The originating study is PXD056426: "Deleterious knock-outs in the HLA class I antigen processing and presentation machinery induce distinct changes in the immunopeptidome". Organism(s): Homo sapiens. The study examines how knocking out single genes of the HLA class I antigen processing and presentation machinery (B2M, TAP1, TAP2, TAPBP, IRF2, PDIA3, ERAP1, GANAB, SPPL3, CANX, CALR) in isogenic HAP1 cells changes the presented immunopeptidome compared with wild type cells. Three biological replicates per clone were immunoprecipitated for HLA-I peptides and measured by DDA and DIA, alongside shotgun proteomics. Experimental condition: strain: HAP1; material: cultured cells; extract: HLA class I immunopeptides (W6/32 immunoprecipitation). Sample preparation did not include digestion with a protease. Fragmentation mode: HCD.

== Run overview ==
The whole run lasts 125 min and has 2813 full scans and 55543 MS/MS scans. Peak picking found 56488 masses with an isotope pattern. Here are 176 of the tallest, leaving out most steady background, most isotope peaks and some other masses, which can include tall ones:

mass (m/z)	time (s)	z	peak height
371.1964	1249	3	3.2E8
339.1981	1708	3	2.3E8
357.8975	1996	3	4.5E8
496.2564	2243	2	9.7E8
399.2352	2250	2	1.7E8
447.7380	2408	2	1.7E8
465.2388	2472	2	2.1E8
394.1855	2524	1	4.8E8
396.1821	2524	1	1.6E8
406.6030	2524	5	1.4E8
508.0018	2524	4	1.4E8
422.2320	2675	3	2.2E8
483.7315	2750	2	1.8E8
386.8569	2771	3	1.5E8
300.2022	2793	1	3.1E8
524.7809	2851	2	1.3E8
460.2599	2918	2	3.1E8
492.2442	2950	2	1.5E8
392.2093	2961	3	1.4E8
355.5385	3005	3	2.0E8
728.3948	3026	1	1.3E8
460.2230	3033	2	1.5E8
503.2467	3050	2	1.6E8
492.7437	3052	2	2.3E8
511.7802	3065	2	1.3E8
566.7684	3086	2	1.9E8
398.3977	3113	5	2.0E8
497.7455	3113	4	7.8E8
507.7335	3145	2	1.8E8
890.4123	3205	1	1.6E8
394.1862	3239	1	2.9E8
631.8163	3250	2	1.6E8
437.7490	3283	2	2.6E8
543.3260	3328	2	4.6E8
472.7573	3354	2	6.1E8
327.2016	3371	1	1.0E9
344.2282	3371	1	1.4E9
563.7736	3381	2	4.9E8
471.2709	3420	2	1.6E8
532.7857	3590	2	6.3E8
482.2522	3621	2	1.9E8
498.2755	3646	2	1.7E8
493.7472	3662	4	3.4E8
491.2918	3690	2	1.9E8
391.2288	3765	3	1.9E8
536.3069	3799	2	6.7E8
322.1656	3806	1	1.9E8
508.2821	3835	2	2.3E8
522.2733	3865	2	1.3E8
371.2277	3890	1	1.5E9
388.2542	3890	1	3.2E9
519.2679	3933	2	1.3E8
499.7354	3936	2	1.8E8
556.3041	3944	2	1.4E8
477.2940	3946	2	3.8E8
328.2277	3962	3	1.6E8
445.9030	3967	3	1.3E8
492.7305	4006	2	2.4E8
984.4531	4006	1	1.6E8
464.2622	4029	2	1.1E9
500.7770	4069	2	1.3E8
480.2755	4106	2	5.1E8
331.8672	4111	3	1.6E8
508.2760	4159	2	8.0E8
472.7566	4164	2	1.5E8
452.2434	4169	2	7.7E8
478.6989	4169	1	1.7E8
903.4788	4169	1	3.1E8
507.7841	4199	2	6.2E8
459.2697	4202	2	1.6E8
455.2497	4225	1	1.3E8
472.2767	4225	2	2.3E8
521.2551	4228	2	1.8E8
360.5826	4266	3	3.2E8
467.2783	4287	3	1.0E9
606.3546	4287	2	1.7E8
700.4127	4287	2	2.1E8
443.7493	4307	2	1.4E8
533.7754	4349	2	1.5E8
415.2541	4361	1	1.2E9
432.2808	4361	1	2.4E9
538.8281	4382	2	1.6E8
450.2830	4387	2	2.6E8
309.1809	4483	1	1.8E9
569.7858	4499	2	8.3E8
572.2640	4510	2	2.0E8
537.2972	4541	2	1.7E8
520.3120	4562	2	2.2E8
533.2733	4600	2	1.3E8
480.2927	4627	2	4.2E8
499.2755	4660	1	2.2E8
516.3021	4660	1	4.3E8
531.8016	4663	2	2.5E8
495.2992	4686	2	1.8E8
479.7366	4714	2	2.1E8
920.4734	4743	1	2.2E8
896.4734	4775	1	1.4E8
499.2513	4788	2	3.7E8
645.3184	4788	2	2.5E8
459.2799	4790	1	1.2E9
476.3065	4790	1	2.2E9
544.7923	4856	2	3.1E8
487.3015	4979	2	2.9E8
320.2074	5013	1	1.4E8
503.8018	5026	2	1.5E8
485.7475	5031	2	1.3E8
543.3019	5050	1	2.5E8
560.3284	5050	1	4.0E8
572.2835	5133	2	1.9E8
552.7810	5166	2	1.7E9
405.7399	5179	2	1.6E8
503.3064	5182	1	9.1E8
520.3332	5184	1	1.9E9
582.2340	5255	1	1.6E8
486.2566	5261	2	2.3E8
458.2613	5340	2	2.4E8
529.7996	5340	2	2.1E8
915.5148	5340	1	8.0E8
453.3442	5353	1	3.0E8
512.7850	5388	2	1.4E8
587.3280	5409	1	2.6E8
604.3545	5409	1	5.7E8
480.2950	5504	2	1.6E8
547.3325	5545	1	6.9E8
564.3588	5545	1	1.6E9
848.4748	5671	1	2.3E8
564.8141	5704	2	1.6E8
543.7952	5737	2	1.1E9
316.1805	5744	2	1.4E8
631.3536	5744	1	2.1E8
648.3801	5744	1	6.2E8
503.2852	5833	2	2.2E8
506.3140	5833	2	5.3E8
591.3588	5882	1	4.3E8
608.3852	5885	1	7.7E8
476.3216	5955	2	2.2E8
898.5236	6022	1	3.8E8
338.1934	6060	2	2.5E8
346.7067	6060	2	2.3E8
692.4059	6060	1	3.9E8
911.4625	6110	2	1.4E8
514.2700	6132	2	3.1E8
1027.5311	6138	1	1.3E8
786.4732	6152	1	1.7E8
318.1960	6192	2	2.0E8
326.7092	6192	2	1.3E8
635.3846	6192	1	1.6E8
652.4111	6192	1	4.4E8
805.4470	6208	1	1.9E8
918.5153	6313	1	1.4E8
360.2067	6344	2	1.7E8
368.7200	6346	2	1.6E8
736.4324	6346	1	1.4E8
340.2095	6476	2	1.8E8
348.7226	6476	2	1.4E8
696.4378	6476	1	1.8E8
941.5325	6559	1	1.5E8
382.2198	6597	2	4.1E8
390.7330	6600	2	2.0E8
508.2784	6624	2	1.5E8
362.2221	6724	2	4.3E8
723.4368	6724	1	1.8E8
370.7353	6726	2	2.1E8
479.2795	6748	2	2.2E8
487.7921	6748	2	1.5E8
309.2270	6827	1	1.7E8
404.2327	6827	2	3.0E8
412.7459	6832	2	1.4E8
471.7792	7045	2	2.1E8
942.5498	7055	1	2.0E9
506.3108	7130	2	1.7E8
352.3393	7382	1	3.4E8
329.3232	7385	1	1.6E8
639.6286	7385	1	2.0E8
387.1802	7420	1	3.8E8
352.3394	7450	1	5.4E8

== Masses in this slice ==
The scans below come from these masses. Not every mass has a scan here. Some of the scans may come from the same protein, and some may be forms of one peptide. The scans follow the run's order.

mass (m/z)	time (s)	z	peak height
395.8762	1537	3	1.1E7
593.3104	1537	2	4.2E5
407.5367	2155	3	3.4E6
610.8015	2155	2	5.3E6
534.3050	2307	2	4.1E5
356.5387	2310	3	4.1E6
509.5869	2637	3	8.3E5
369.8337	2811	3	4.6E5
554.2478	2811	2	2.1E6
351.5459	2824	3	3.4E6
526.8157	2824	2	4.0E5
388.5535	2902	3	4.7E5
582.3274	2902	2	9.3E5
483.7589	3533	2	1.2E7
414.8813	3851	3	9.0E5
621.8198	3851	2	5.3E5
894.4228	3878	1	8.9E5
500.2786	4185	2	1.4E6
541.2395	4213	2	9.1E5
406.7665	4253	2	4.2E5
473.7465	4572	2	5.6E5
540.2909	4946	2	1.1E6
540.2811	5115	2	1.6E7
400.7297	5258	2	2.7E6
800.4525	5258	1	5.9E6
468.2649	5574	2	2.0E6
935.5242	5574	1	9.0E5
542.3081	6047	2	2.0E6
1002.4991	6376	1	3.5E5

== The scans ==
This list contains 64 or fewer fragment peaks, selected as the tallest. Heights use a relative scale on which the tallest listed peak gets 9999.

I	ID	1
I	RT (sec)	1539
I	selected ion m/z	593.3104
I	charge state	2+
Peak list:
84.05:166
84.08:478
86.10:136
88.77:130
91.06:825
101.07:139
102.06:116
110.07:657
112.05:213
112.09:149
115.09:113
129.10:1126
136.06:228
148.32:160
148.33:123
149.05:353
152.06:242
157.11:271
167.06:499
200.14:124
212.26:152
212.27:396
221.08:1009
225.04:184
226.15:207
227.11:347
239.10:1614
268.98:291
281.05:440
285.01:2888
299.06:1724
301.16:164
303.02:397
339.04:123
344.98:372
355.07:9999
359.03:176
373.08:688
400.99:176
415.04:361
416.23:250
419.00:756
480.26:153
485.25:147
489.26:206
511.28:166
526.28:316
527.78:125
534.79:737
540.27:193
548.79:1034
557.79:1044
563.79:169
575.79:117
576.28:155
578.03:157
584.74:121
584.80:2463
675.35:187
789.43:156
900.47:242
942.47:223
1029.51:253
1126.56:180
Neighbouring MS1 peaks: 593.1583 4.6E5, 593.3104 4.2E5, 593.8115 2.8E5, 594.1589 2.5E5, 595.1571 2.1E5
Peak labels: 227.11 [y2], 511.28 [y4], 900.47 [y7], 1029.51 [y8], 675.35 [b5], 416.23 [b6^2], 480.26 [b7^2], 548.79 [b8^2], 942.47 [b7-NH3], 540.27 [b8-NH3^2], 584.80 [p-NH3^2], 84.05 [imm(E-H2O)], 86.10 [imm(L/I)], 101.07 [imm(Q)], 102.06 [imm(E)], 110.07 [imm(H)], 112.09 [imm(R-NH3)]
Candidate: REFIERQHA, probability 0.99
Protein: NADH dehydrogenase [ubiquinone] 1 beta subcomplex subunit 10 (NDUFB10, O96000)

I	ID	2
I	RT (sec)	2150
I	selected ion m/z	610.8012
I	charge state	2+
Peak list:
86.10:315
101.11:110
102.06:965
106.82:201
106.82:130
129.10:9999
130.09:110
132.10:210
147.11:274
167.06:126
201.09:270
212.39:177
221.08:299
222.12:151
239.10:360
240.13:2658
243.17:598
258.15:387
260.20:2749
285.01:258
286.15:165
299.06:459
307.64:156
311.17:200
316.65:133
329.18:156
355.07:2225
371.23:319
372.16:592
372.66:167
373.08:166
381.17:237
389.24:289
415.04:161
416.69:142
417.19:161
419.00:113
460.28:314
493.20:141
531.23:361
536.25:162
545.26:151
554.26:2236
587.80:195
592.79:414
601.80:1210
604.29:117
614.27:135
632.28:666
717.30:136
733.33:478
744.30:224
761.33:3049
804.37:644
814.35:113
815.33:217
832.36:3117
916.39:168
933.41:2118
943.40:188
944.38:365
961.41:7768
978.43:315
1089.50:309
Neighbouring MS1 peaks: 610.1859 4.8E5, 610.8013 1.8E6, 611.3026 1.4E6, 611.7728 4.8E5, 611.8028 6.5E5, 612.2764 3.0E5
Peak labels: 132.10 [y1], 260.20 [y2], 389.24 [y3], 460.28 [y4], 286.15 [b2], 417.19 [b3], 531.23 [b4], 632.28 [b5], 316.65 [b5^2], 761.33 [b6], 381.17 [b6^2], 832.36 [b7], 416.69 [b7^2], 961.41 [b8], 1089.50 [b9], 545.26 [b9^2], 243.17 [y2-NH3], 371.23 [y3-H2O], 614.27 [b5-H2O], 307.64 [b5-H2O^2], 744.30 [b6-NH3], 372.16 [b6-H2O^2], 372.66 [b6-NH3^2], 814.35 [b7-H2O], 815.33 [b7-NH3], 943.40 [b8-H2O], 944.38 [b8-NH3], 536.25 [b9-H2O^2], 604.29 [a5], 733.33 [a6], 804.37 [a7], 933.41 [a8], 601.80 [p-H2O^2], 201.09 [int(EA)], 240.13 [int(EK-H2O)], 258.15 [int(EK)], 311.17 [int(AEK-H2O)], 329.18 [int(AEK)], 86.10 [imm(L/I)], 101.11 [imm(K)], 102.06 [imm(E)]
Candidate: REMNTEAEKL, probability 0.99
Protein: Protein lin-9 homolog (LIN9, Q5TKA1)

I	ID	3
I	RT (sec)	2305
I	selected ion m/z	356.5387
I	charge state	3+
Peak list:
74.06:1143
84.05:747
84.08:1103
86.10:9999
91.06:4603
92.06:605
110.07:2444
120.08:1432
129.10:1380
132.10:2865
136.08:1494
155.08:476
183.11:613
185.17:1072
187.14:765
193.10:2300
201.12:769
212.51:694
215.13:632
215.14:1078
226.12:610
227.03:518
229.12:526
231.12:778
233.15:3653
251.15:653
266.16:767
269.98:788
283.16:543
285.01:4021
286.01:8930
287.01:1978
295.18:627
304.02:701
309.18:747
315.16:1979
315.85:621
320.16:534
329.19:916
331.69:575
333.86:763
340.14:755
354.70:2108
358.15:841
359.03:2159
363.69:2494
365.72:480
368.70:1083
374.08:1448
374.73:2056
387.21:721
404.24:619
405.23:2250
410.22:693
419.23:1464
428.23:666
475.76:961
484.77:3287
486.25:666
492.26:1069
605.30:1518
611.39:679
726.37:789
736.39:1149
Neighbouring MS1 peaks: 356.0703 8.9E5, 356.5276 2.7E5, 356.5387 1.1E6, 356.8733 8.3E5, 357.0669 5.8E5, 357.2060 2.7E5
Peak labels: 132.10 [y1], 233.15 [y2], 611.39 [y5], 374.73 [y6^2], 484.77 [y8^2], 215.14 [y2-H2O], 365.72 [y6-H2O^2], 475.76 [y8-H2O^2], 129.10 [a2], 358.15 [int(GYH)], 486.25 [int(GYHK)], 74.06 [imm(T)], 84.08 [imm(K-NH3)], 86.10 [imm(L/I)], 110.07 [imm(H)], 136.08 [imm(Y)]
Candidate: VGYHKHITL, probability 0.99
Protein: BOS complex subunit NOMO1 (NOMO1, Q15155) (or a close relative)

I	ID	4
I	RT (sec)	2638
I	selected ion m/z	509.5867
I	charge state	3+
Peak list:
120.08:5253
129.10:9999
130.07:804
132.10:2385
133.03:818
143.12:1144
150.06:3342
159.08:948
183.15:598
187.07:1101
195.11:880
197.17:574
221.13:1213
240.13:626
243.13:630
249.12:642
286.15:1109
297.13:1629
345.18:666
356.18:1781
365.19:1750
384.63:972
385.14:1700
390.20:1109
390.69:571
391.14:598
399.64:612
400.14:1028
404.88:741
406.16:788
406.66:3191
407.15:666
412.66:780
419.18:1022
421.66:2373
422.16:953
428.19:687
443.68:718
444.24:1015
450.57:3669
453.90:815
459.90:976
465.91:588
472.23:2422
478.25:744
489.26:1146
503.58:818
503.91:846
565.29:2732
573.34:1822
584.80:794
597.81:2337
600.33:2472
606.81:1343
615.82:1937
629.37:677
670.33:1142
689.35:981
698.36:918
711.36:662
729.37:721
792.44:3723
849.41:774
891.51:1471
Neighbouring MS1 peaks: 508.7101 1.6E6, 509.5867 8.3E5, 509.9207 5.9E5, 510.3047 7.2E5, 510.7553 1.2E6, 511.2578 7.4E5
Peak labels: 150.06 [y1], 297.13 [y2], 670.33 [y6], 286.15 [b2], 472.23 [b3], 600.33 [b4], 729.37 [b5], 365.19 [b5^2], 565.29 [b9^2], 615.82 [b10^2], 689.35 [b11^2], 390.69 [y7-H2O^2], 711.36 [b5-H2O], 356.18 [b5-H2O^2], 606.81 [b10-H2O^2], 444.24 [a3], 503.58 [p-H2O^3], 503.91 [p-NH3^3], 120.08 [imm(F)]
Candidate: REWKEQGSKTFM, probability 0.99
Protein: Delta(24)-sterol reductase (DHCR24, Q15392)

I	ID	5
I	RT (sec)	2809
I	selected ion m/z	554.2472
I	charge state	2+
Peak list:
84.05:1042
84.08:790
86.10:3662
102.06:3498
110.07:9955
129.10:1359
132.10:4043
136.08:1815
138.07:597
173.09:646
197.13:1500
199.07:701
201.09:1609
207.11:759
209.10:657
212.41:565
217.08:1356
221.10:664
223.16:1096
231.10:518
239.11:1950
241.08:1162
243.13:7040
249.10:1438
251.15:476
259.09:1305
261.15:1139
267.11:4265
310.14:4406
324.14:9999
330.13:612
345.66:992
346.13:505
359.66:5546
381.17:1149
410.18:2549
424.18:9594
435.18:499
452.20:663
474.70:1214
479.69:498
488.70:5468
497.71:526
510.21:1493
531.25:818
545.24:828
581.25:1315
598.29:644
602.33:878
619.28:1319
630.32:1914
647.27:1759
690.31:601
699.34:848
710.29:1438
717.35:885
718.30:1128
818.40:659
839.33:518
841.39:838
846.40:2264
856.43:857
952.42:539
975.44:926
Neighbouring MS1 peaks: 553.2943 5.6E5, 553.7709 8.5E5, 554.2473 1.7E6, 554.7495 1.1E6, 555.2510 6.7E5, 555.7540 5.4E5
Peak labels: 132.10 [y1], 261.15 [y2], 598.29 [y5], 841.39 [y7], 267.11 [b2], 510.21 [b4], 647.27 [b5], 324.14 [b5^2], 359.66 [b6^2], 424.18 [b7^2], 488.70 [b8^2], 243.13 [y2-H2O], 952.42 [y8-H2O], 249.10 [b2-H2O], 435.18 [b3-H2O], 479.69 [b8-H2O^2], 239.11 [a2], 619.28 [a5], 545.24 [p-H2O^2], 173.09 [int(AE-CO)], 201.09 [int(AE)], 209.10 [int(HA)], 231.10 [int(EE-CO)], 241.08 [int(EE-H2O)], 259.09 [int(EE)], 330.13 [int(AEE)], 381.17 [int(WGH)], 452.20 [int(WGHA)], 84.05 [imm(E-H2O)], 86.10 [imm(L/I)], 102.06 [imm(E)], 110.07 [imm(H)]
Candidate: HEWGHAEEL, probability 0.99
Protein: Caspase recruitment domain-containing protein 10 (CARD10, Q9BWT7)
Probable second peptide in the scan: REASSVSEEL/2 at m/z 553.77, with 531.25 [b5], 630.32 [b6], 717.35 [b7], 846.40 [b8], 975.44 [b9]

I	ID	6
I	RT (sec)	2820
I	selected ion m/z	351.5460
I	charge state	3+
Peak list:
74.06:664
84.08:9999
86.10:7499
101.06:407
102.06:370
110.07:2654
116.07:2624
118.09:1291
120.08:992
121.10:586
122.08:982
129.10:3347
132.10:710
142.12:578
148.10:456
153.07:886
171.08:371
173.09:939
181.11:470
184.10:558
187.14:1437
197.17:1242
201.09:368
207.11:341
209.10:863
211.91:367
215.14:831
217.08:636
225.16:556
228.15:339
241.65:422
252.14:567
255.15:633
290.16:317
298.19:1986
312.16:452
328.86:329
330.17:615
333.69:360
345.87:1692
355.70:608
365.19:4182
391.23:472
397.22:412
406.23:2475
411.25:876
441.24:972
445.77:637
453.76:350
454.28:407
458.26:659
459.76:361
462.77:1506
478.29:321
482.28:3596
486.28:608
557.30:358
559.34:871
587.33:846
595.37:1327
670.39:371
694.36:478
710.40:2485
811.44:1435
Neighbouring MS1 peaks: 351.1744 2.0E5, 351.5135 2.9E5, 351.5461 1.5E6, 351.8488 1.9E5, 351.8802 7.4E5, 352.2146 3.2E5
Peak labels: 118.09 [y1], 255.15 [y2], 411.25 [y3], 482.28 [y4], 241.65 [y4^2], 595.37 [y5], 298.19 [y5^2], 710.40 [y6], 355.70 [y6^2], 811.44 [y7], 406.23 [y7^2], 462.77 [y8^2], 458.26 [b4], 397.22 [y7-H2O^2], 453.76 [y8-H2O^2], 225.16 [b2-NH3], 441.24 [b4-NH3], 391.23 [b7-NH3^2], 459.76 [b8-NH3^2], 345.87 [p-NH3^3], 187.14 [int(LT-CO)], 215.14 [int(LT)], 217.08 [int(TD)], 228.15 [int(AR)], 312.16 [int(LTD-H2O)], 330.17 [int(LTD)], 478.29 [int(IARH)], 74.06 [imm(T)], 84.08 [imm(K-NH3)], 86.10 [imm(L/I)], 110.07 [imm(H)]
Candidate: KLTDIARHV, probability 0.99
Protein: DIS3-like exonuclease 1 (DIS3L, Q8TF46)

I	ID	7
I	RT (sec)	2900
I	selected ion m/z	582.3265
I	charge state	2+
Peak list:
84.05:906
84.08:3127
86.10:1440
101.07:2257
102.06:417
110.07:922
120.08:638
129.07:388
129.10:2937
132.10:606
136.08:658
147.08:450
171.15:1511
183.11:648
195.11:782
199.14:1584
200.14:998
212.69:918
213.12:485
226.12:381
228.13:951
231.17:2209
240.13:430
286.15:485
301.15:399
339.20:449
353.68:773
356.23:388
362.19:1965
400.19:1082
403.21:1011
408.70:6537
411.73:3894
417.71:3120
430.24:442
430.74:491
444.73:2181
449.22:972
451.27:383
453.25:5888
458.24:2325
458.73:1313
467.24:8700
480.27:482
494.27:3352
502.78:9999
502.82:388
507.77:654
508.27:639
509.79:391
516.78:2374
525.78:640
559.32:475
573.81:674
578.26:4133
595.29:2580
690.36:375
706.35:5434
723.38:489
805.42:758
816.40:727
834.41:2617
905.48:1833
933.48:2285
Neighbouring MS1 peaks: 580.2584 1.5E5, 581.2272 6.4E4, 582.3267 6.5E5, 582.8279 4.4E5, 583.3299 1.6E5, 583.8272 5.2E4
Peak labels: 132.10 [y1], 231.17 [y2], 286.15 [b2], 449.22 [b3], 578.26 [b4], 706.35 [b5], 353.68 [b5^2], 834.41 [b6], 417.71 [b6^2], 933.48 [b7], 467.24 [b7^2], 516.78 [b8^2], 816.40 [b6-H2O], 408.70 [b6-H2O^2], 458.24 [b7-H2O^2], 458.73 [b7-NH3^2], 507.77 [b8-H2O^2], 508.27 [b8-NH3^2], 905.48 [a7], 573.81 [p-NH3^2], 171.15 [int(VV-CO)], 199.14 [int(VV)], 200.14 [int(QV-CO)], 228.13 [int(QV)], 356.23 [int(KQV)], 84.05 [imm(E-H2O)], 84.08 [imm(K-NH3)], 86.10 [imm(L/I)], 101.07 [imm(Q)], 102.06 [imm(E)], 136.08 [imm(Y)]
Candidate: REYEKQVVL, probability 0.99
Protein: Protein FAM91A1 (FAM91A1, Q658Y4)

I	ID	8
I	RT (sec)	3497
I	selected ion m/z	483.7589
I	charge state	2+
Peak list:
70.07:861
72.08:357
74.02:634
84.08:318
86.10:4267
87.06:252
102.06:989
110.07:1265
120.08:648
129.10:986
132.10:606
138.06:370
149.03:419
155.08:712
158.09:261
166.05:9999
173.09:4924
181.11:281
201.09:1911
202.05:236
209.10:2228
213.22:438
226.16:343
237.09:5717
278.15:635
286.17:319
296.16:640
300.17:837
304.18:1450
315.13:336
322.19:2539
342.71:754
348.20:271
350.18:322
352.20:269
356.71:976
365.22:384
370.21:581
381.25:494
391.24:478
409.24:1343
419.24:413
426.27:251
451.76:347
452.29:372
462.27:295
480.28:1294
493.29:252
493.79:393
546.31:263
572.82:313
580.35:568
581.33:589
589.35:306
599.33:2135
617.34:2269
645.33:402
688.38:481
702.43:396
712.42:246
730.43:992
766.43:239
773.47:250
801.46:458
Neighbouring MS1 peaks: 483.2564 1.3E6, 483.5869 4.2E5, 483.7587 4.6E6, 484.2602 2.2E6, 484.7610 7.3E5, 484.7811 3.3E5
Peak labels: 166.05 [y1], 237.09 [y2], 350.18 [y3], 645.33 [y6], 209.10 [b2], 322.19 [b3], 419.24 [b4], 617.34 [b6], 730.43 [b7], 801.46 [b8], 102.06 [y1-CH4SO], 173.09 [y2-CH4SO], 581.33 [y6-CH4SO], 304.18 [b3-H2O], 599.33 [b6-H2O], 300.17 [b6-H2O^2], 712.42 [b7-H2O], 356.71 [b7-H2O^2], 181.11 [a2], 589.35 [a6], 702.43 [a7], 773.47 [a8], 451.76 [p-CH4SO^2], 278.15 [int(PPT-H2O)], 296.16 [int(PPT)], 409.24 [int(IPPT)], 480.28 [int(PPTLA)], 70.07 [imm(P)], 86.10 [imm(L/I)], 110.07 [imm(H)]
Candidate: HAIPPTLAM(ox), probability 0.95
Protein: CCR4-NOT transcription complex subunit 1 (CNOT1, A5YKK6)

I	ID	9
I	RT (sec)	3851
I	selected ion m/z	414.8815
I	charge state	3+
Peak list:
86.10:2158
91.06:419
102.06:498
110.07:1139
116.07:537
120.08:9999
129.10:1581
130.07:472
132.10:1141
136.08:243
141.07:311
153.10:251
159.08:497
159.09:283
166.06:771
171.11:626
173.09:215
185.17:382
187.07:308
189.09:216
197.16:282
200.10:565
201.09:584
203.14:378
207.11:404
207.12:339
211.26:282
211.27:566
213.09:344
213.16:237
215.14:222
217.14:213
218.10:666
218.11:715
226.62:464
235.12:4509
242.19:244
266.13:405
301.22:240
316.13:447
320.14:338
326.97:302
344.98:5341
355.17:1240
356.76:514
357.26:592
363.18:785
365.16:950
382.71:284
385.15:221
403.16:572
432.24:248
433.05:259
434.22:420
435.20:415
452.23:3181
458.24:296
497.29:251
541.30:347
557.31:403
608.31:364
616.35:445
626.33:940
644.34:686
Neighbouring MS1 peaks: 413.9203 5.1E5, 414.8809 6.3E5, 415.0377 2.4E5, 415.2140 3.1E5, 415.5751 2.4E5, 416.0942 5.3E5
Peak labels: 218.11 [y2], 355.17 [y3], 452.23 [y4], 226.62 [y4^2], 242.19 [b2], 557.31 [b4], 644.34 [b5], 200.10 [y2-H2O], 201.09 [y2-NH3], 434.22 [y4-H2O], 435.20 [y4-NH3], 218.10 [y4-NH3^2], 626.33 [b5-H2O], 616.35 [a5], 207.12 [int(PH-CO)], 235.12 [int(PH)], 266.13 [int(HQ)], 316.13 [int(WE)], 363.18 [int(PHQ)], 385.15 [int(WES-H2O)], 403.16 [int(WES)], 86.10 [imm(L/I)], 102.06 [imm(E)], 110.07 [imm(H)], 120.08 [imm(F)], 159.09 [imm(W)]
Candidate: KIWESFPHQA, probability 0.99
Protein: DIS3-like exonuclease 1 (DIS3L, Q8TF46)

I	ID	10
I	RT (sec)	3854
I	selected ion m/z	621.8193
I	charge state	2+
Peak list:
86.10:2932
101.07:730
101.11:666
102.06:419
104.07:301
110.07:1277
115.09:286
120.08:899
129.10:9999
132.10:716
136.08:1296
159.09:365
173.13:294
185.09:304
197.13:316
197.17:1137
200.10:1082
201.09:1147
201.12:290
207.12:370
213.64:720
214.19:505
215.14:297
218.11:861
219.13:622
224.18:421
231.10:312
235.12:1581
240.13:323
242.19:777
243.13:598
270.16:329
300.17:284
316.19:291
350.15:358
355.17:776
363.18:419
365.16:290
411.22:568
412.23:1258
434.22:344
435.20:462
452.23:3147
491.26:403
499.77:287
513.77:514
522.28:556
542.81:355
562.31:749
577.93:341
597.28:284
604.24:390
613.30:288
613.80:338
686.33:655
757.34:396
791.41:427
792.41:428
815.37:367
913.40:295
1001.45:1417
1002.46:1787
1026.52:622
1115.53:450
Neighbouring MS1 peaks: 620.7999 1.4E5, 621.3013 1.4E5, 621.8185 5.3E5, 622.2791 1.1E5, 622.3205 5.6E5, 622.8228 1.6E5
The same neutral mass as scan 9, at another charge and at about the same time. Recurring here: that scan's b2, y2, y3 and y4.
Peak labels: 218.11 [y2], 355.17 [y3], 452.23 [y4], 686.33 [y6], 815.37 [y7], 1001.45 [y8], 242.19 [b2], 791.41 [b6], 200.10 [y2-H2O], 201.09 [y2-NH3], 434.22 [y4-H2O], 435.20 [y4-NH3], 224.18 [b2-H2O], 101.11 [a1], 214.19 [a2], 363.18 [int(PHQ)], 86.10 [imm(L/I)], 101.07 [imm(Q)], 102.06 [imm(E)], 110.07 [imm(H)], 120.08 [imm(F)], 159.09 [imm(W)], 792.41 [b6 isotope], 1002.46 [y8 isotope]
Candidate: KIWESFPHQA, probability 0.99
Protein: DIS3-like exonuclease 1 (DIS3L, Q8TF46)

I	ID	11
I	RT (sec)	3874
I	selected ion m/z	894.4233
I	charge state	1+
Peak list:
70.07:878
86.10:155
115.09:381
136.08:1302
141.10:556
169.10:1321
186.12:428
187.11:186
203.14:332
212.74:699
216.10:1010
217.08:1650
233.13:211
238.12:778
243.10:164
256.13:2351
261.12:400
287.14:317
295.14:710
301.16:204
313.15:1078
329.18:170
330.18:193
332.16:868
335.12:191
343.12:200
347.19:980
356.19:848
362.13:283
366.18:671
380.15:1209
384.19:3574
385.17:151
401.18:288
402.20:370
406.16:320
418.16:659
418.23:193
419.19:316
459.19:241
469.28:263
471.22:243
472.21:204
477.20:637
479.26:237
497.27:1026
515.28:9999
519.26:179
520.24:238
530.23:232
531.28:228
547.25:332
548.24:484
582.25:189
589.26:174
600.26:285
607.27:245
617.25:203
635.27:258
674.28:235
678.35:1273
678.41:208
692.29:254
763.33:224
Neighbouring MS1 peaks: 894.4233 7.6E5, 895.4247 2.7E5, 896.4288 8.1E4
Peak labels: 203.14 [y2], 347.19 [y4], 418.23 [y5], 515.28 [y6], 678.35 [y7], 217.08 [b2], 380.15 [b3], 477.20 [b4], 548.24 [b5], 635.27 [b6], 692.29 [b7], 763.33 [b8], 329.18 [y4-H2O], 497.27 [y6-H2O], 459.19 [b4-H2O], 530.23 [b5-H2O], 617.25 [b6-H2O], 674.28 [b7-H2O], 520.24 [a5], 607.27 [a6], 141.10 [int(PA-CO)], 169.10 [int(PA)], 216.10 [int(ASG)], 233.13 [int(YP-CO)], 238.12 [int(PAS-H2O)], 256.13 [int(PAS)], 261.12 [int(YP)], 287.14 [int(ASGA)], 313.15 [int(PASG)], 332.16 [int(YPA)], 384.19 [int(PASGA)], 419.19 [int(YPAS)], 70.07 [imm(P)], 86.10 [imm(L/I)], 136.08 [imm(Y)]
Candidate: SEYPASGAL, probability 0.99
Protein: Pleckstrin homology-like domain family B member 1 (PHLDB1, Q86UU1)

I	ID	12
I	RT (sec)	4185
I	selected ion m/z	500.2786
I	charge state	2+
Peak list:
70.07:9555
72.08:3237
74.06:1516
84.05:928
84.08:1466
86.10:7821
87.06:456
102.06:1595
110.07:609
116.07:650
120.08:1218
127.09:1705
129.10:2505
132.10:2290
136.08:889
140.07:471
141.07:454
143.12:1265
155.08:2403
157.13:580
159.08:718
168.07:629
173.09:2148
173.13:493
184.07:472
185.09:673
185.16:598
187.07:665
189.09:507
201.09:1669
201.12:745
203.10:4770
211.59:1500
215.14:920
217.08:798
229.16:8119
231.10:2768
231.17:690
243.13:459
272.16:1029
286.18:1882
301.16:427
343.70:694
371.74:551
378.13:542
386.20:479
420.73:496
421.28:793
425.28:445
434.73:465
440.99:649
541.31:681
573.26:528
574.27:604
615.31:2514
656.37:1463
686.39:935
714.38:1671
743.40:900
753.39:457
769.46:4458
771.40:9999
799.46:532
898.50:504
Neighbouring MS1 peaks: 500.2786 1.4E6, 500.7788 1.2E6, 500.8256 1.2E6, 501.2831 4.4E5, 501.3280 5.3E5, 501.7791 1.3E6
Peak labels: 132.10 [y1], 229.16 [y2], 286.18 [y3], 656.37 [y6], 769.46 [y7], 898.50 [y8], 231.10 [b2], 615.31 [b5], 714.38 [b6], 771.40 [b7], 386.20 [b7^2], 434.73 [b8^2], 753.39 [b7-H2O], 74.06 [a1], 203.10 [a2], 686.39 [a6], 743.40 [a7], 127.09 [int(GP-CO)], 155.08 [int(GP)], 215.14 [int(EI-CO)], 243.13 [int(EI)], 70.07 [imm(P)], 72.08 [imm(V)], 84.05 [imm(E-H2O)], 86.10 [imm(L/I)], 102.06 [imm(E)]
Candidate: TEIRDVGPL, probability 0.99
Protein: Ephrin type-A receptor 4 (EPHA4, P54764)

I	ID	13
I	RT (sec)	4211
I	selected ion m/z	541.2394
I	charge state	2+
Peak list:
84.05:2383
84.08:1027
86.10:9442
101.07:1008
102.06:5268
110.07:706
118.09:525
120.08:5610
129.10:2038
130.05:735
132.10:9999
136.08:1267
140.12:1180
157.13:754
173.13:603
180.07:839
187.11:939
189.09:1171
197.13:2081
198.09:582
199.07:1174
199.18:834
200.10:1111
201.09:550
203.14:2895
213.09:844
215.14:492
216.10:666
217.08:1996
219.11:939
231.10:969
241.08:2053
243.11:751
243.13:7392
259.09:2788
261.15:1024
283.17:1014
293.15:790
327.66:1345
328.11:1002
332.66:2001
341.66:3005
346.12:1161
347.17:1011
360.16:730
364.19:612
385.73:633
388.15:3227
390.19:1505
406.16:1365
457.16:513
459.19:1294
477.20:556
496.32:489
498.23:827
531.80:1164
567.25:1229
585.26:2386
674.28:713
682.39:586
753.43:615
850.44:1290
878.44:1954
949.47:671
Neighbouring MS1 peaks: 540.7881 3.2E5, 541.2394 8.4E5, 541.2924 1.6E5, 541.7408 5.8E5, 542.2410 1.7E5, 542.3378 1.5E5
Peak labels: no ion series assigned
Candidate: unknown

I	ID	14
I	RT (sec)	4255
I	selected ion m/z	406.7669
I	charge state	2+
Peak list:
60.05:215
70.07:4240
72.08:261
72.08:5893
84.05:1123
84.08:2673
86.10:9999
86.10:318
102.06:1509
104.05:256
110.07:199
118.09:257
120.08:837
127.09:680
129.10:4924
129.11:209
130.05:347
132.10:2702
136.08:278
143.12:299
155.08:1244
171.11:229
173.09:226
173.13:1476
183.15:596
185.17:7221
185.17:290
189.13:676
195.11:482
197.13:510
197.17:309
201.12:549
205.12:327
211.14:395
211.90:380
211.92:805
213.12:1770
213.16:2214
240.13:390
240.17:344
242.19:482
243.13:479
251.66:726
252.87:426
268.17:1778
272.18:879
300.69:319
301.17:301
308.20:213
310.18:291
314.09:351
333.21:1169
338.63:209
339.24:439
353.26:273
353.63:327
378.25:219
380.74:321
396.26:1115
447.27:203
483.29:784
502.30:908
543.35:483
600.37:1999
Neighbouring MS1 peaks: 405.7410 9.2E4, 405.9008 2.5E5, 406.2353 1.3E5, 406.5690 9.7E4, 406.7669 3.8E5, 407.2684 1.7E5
Peak labels: 118.09 [y1], 205.12 [y2], 333.21 [y3], 543.35 [y5], 272.18 [y5^2], 600.37 [y6], 300.69 [y6^2], 213.16 [b2], 185.17 [a2], 242.19 [a3], 127.09 [int(GP-CO)], 143.12 [int(LG-CO)], 155.08 [int(GP)], 171.11 [int(LG)], 183.15 [int(PL-CO)], 211.14 [int(PL)], 268.17 [int(LGP)], 339.24 [int(PLK)], 396.26 [int(GPLK)], 60.05 [imm(S)], 70.07 [imm(P)], 72.08 [imm(V)], 84.08 [imm(K-NH3)], 86.10 [imm(L/I)]
Candidate: VLGPLKSV, probability 0.95
Protein: BOS complex subunit NOMO1 (NOMO1, Q15155) (or a close relative)

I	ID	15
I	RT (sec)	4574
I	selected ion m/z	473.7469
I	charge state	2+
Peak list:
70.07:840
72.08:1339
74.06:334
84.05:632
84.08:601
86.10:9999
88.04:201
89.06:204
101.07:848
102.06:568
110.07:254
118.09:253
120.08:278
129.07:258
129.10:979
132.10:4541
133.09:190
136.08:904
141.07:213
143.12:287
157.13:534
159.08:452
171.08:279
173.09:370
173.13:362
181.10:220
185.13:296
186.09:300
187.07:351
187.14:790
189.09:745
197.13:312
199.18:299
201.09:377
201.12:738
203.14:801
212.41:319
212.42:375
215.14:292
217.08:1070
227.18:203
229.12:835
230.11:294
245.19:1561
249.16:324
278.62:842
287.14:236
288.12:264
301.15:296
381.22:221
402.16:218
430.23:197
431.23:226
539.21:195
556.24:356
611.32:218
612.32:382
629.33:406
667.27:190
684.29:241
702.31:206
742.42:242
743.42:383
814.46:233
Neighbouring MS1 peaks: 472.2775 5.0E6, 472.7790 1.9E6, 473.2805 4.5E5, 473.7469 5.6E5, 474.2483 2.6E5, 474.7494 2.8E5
Peak labels: 132.10 [y1], 245.19 [y2], 217.08 [b2], 288.12 [b3], 402.16 [b4], 702.31 [b7], 227.18 [y2-H2O], 556.24 [b6-H2O], 684.29 [b7-H2O], 189.09 [a2], 173.09 [int(AT)], 186.09 [int(AN)], 201.09 [int(EA)], 230.11 [int(TQ)], 287.14 [int(NAT)], 301.15 [int(ATQ)], 74.06 [imm(T)], 84.05 [imm(E-H2O)], 86.10 [imm(L/I)], 101.07 [imm(Q)], 102.06 [imm(E)]
Candidate: SEANATQLL, probability 0.99
Protein: Protein CIP2A (CIP2A, Q8TCG1)

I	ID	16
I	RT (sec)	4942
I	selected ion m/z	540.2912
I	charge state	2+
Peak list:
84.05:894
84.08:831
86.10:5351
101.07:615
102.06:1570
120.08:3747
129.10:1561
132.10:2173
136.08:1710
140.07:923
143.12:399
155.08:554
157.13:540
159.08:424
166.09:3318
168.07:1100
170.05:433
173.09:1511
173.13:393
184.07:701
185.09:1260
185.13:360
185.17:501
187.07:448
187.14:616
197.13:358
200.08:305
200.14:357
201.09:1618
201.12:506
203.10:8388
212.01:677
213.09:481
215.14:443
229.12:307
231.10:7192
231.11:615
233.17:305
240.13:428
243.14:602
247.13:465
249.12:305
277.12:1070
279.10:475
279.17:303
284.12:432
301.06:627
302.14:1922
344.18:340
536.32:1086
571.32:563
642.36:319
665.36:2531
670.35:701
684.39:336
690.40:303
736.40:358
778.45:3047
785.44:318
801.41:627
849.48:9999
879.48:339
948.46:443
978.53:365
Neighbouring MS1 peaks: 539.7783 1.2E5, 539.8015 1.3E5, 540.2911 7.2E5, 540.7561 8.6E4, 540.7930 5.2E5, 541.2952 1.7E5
Peak labels: 132.10 [y1], 279.17 [y2], 536.32 [y4], 665.36 [y5], 778.45 [y6], 849.48 [y7], 978.53 [y8], 231.10 [b2], 302.14 [b3], 801.41 [b7], 213.09 [b2-H2O], 284.12 [b3-H2O], 203.10 [a2], 157.13 [int(AL-CO)], 173.09 [int(EA-CO)], 185.13 [int(AL)], 201.09 [int(EA)], 215.14 [int(LE-CO)], 231.11 [int(TF-H2O)], 243.14 [int(LE)], 249.12 [int(TF)], 84.05 [imm(E-H2O)], 86.10 [imm(L/I)], 102.06 [imm(E)], 120.08 [imm(F)]
Candidate: TEALERTFL, probability 0.99
Protein: Hemoglobin subunit theta-1 (HBQ1, P09105) (or a close relative)

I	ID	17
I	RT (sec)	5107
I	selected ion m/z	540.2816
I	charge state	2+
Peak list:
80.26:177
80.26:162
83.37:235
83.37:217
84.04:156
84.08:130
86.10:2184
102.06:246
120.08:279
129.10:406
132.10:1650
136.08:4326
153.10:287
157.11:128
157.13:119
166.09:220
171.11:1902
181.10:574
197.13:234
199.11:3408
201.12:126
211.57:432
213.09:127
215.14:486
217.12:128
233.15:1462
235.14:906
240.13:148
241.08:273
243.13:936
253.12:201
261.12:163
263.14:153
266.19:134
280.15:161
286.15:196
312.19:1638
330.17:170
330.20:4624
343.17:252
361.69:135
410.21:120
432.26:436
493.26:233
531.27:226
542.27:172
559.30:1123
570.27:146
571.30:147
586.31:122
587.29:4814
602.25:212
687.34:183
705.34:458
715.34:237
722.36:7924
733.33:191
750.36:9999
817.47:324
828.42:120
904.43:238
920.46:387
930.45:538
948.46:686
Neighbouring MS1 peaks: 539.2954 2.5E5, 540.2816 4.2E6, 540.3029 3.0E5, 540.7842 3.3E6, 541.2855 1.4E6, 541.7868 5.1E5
Peak labels: 132.10 [y1], 233.15 [y2], 330.20 [y3], 493.26 [y4], 286.15 [b2], 343.17 [b3], 587.29 [b5], 750.36 [b6], 948.46 [b8], 215.14 [y2-H2O], 312.19 [y3-H2O], 570.27 [b5-NH3], 733.33 [b6-NH3], 930.45 [b8-H2O], 559.30 [a5], 722.36 [a6], 920.46 [a8], 531.27 [p-H2O^2], 171.11 [int(PT-CO)], 181.10 [int(PT-H2O)], 199.11 [int(PT)], 261.12 [int(YP)], 84.04 [imm(E-H2O)], 86.10 [imm(L/I)], 102.06 [imm(E)], 120.08 [imm(F)], 136.08 [imm(Y)]
Candidate: REGPFYPTL, probability 0.99
Protein: Malignant T-cell-amplified sequence 1 (MCTS1, Q9ULC4)

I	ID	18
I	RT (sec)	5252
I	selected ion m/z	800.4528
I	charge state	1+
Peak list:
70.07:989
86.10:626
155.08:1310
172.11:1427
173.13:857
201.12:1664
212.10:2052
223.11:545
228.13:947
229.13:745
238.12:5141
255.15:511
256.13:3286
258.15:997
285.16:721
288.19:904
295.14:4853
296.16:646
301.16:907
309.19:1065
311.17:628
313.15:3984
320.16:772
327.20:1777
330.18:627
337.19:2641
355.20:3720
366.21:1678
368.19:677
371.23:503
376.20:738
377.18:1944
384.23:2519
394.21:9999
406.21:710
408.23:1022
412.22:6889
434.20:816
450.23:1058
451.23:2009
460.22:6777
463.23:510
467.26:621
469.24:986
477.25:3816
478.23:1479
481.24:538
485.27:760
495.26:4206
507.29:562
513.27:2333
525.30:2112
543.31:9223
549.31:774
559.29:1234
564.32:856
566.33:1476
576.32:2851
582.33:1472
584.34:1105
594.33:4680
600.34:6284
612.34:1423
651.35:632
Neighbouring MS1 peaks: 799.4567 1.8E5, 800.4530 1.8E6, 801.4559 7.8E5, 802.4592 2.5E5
Peak labels: 288.19 [y3], 543.31 [y6], 600.34 [y7], 201.12 [b2], 258.15 [b3], 355.20 [b4], 412.22 [b5], 513.27 [b6], 612.34 [b7], 371.23 [y4-H2O], 525.30 [y6-H2O], 582.33 [y7-H2O], 337.19 [b4-H2O], 394.21 [b5-H2O], 495.26 [b6-H2O], 594.33 [b7-H2O], 651.35 [b8-H2O], 173.13 [a2], 327.20 [a4], 384.23 [a5], 485.27 [a6], 584.34 [a7], 155.08 [int(GP)], 212.10 [int(GPG)], 238.12 [int(PGT-H2O)], 256.13 [int(PGT)], 313.15 [int(GPGT)], 70.07 [imm(P)], 86.10 [imm(L/I)]
Candidate: SLGPGTVGI, probability 0.99
Protein: Gamma-secretase subunit APH-1B (APH1B, Q8WW43)

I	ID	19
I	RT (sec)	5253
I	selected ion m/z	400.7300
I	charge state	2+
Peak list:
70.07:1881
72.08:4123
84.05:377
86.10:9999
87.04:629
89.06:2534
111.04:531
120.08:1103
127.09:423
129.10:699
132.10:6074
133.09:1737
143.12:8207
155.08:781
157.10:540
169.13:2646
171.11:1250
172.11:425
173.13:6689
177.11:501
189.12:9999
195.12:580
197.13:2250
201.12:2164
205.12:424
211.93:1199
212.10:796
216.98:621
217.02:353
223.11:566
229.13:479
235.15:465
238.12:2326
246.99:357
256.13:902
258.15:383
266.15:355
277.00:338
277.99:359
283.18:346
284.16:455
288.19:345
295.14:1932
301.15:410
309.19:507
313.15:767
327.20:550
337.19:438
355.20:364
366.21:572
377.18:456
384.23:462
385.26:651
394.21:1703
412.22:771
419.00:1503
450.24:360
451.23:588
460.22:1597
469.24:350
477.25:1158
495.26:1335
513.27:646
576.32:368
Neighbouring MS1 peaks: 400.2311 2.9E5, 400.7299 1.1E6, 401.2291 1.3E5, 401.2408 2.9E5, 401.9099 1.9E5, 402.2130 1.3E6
Same neutral mass as scan 18, in a different charge state and at about the same time. Shared peaks include that scan's b2, b3, b4, b5, b6 and y3.
Peak labels: 132.10 [y1], 189.12 [y2], 288.19 [y3], 201.12 [b2], 258.15 [b3], 355.20 [b4], 412.22 [b5], 513.27 [b6], 171.11 [y2-H2O], 337.19 [b4-H2O], 394.21 [b5-H2O], 495.26 [b6-H2O], 173.13 [a2], 327.20 [a4], 384.23 [a5], 127.09 [int(GP-CO)], 129.10 [int(VG-CO)], 155.08 [int(GP)], 157.10 [int(VG)], 212.10 [int(GPG)], 238.12 [int(PGT-H2O)], 256.13 [int(PGT)], 313.15 [int(GPGT)], 70.07 [imm(P)], 72.08 [imm(V)], 86.10 [imm(L/I)]
Candidate: SLGPGTVGI, probability 0.90; or SPAGVTVLG, probability 0.10
More than one peptide fits the precursor and some of the fragments.
Protein: Gamma-secretase subunit APH-1B (APH1B, Q8WW43)

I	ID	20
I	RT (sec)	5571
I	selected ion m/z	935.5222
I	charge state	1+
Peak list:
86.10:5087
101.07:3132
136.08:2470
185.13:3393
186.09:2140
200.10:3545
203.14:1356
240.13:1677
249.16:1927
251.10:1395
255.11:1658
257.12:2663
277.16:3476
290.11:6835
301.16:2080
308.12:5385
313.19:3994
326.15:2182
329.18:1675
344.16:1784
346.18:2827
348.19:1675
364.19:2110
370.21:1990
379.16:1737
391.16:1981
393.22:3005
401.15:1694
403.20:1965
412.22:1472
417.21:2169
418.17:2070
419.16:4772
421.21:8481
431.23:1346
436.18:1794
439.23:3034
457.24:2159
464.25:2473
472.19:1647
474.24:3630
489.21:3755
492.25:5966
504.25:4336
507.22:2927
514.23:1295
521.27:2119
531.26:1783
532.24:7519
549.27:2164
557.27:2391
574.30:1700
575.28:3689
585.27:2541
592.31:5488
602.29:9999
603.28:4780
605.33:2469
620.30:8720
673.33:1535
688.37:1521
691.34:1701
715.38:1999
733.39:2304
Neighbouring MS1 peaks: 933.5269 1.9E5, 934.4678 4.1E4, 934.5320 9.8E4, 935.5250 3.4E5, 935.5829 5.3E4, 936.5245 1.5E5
Peak labels: 203.14 [y2], 185.13 [b2], 313.19 [b3], 370.21 [b4], 457.24 [b5], 620.30 [b6], 733.39 [b7], 605.33 [y6-H2O], 439.23 [b5-H2O], 602.29 [b6-H2O], 603.28 [b6-NH3], 715.38 [b7-H2O], 592.31 [a6], 257.12 [int(AQG)], 290.11 [int(GSY-H2O)], 308.12 [int(GSY)], 344.16 [int(AQGS)], 346.18 [int(SYI-H2O)], 348.19 [int(YIA)], 364.19 [int(SYI)], 421.21 [int(GSYI)], 436.18 [int(QGSY)], 86.10 [imm(L/I)], 101.07 [imm(Q)], 136.08 [imm(Y)]
Candidate: IAQGSYIAL, probability 0.95
Protein: BOS complex subunit NOMO1 (NOMO1, Q15155) (or a close relative)

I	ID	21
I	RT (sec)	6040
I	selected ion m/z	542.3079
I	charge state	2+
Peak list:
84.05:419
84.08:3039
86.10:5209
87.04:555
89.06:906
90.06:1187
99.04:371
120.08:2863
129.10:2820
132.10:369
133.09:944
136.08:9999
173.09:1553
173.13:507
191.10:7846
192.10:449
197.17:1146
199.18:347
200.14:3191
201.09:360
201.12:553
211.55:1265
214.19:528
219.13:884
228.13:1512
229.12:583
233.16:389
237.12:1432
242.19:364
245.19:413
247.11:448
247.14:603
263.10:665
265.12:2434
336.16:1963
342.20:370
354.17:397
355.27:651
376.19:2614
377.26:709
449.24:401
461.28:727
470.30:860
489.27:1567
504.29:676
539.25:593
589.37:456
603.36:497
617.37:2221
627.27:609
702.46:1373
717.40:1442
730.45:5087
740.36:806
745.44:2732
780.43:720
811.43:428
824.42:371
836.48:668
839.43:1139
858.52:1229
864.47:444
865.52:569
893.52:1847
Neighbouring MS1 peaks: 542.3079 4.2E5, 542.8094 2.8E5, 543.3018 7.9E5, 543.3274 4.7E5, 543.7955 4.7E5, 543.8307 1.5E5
Peak labels: 90.06 [y1], 191.10 [y2], 354.17 [y3], 242.19 [b2], 355.27 [b3], 470.30 [b4], 617.37 [b5], 730.45 [b6], 893.52 [b7], 173.09 [y2-H2O], 336.16 [y3-H2O], 449.24 [y4-H2O], 824.42 [y7-H2O], 489.27 [b8-NH3^2], 214.19 [a2], 589.37 [a5], 702.46 [a6], 865.52 [a7], 201.12 [int(ID-CO)], 229.12 [int(ID)], 237.12 [int(YT-CO)], 247.11 [int(YT-H2O)], 263.10 [int(DF)], 265.12 [int(YT)], 342.20 [int(IID)], 376.19 [int(IDF)], 539.25 [int(DFIY)], 84.08 [imm(K-NH3)], 86.10 [imm(L/I)], 120.08 [imm(F)], 136.08 [imm(Y)]
Candidate: KIIDFIYTA, probability 0.99
Protein: Kelch-like protein 13 (KLHL13, Q9P2N7) (or a close relative)

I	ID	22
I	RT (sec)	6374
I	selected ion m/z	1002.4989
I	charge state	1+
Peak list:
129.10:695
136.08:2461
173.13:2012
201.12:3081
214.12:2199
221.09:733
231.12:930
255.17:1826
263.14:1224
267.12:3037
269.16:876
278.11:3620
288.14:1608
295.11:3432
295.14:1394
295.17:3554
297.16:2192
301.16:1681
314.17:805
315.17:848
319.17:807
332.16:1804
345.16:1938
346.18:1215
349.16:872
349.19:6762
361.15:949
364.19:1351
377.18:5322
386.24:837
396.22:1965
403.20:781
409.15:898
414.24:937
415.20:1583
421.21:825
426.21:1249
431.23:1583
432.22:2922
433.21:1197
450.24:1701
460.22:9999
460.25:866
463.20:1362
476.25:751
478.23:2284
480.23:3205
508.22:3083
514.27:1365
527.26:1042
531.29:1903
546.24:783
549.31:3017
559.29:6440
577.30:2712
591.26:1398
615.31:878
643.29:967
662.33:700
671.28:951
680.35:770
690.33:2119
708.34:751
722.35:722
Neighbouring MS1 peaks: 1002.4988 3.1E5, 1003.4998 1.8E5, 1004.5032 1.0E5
Peak labels: 295.17 [y2], 426.21 [y3], 201.12 [b2], 364.19 [b3], 421.21 [b4], 478.23 [b5], 577.30 [b6], 708.34 [b7], 403.20 [b4-H2O], 460.22 [b5-H2O], 559.29 [b6-H2O], 690.33 [b7-H2O], 173.13 [a2], 450.24 [a5], 549.31 [a6], 680.35 [a7], 214.12 [int(GGV)], 278.11 [int(YGG)], 288.14 [int(GVM)], 345.16 [int(GGVM)], 377.18 [int(VYGG)], 136.08 [imm(Y)]
Candidate: TVYGGVMYI, probability 0.99
Protein: Kelch-like protein 13 (KLHL13, Q9P2N7)

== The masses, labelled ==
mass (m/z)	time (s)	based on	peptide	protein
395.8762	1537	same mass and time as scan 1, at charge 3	REFIERQHA	NDUFB10
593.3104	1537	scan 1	REFIERQHA	NDUFB10
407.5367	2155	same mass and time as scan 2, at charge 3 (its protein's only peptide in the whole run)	REMNTEAEKL	LIN9 (rests on one peptide)
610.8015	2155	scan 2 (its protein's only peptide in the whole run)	REMNTEAEKL	LIN9 (rests on one peptide)
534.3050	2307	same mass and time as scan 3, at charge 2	VGYHKHITL	NOMO1 (or a close relative)
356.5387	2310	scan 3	VGYHKHITL	NOMO1 (or a close relative)
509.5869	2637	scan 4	REWKEQGSKTFM	DHCR24
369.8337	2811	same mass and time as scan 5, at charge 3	HEWGHAEEL	CARD10
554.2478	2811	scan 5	HEWGHAEEL	CARD10
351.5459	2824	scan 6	KLTDIARHV	DIS3L
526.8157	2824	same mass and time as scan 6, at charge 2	KLTDIARHV	DIS3L
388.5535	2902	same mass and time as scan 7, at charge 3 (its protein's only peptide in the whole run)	REYEKQVVL	FAM91A1 (rests on one peptide)
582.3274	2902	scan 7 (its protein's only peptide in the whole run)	REYEKQVVL	FAM91A1 (rests on one peptide)
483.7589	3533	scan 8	HAIPPTLAM(ox)	CNOT1
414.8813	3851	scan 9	KIWESFPHQA	DIS3L
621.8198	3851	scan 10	KIWESFPHQA	DIS3L
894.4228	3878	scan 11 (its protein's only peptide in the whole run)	SEYPASGAL	PHLDB1 (rests on one peptide)
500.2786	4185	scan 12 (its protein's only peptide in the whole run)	TEIRDVGPL	EPHA4 (rests on one peptide)
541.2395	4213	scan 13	no label	-
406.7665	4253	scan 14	VLGPLKSV	NOMO1 (or a close relative)
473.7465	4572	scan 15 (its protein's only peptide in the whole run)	SEANATQLL	CIP2A (rests on one peptide)
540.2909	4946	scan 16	TEALERTFL	HBQ1 (or a close relative)
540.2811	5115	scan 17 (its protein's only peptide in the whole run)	REGPFYPTL	MCTS1 (rests on one peptide)
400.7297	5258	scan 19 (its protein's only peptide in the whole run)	SLGPGTVGI	APH1B (rests on one peptide)
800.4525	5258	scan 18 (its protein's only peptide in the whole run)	SLGPGTVGI	APH1B (rests on one peptide)
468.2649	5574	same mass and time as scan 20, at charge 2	IAQGSYIAL	NOMO1 (or a close relative)
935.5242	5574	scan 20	IAQGSYIAL	NOMO1 (or a close relative)
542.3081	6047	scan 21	KIIDFIYTA	KLHL13 (or a close relative)
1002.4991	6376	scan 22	TVYGGVMYI	KLHL13

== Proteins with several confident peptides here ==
- Scans 3, 14 and 20: 3 peptides of BOS complex subunit NOMO1 (NOMO1, Q15155). These scans cover residues 695-702, 1135-1143 and 1156-1164 of its 1222 residues. Each could also come from a close relative.
- Scans 6, 9 and 10: 2 peptides of DIS3-like exonuclease 1 (DIS3L, Q8TF46). These scans cover residues 631-639 and 695-704 of its 1054 residues.
- Scans 21 and 22: 2 peptides of Kelch-like protein 13 (KLHL13, Q9P2N7). These scans cover residues 147-155 and 484-492 of its 655 residues. 1 of the peptides could also come from a close relative.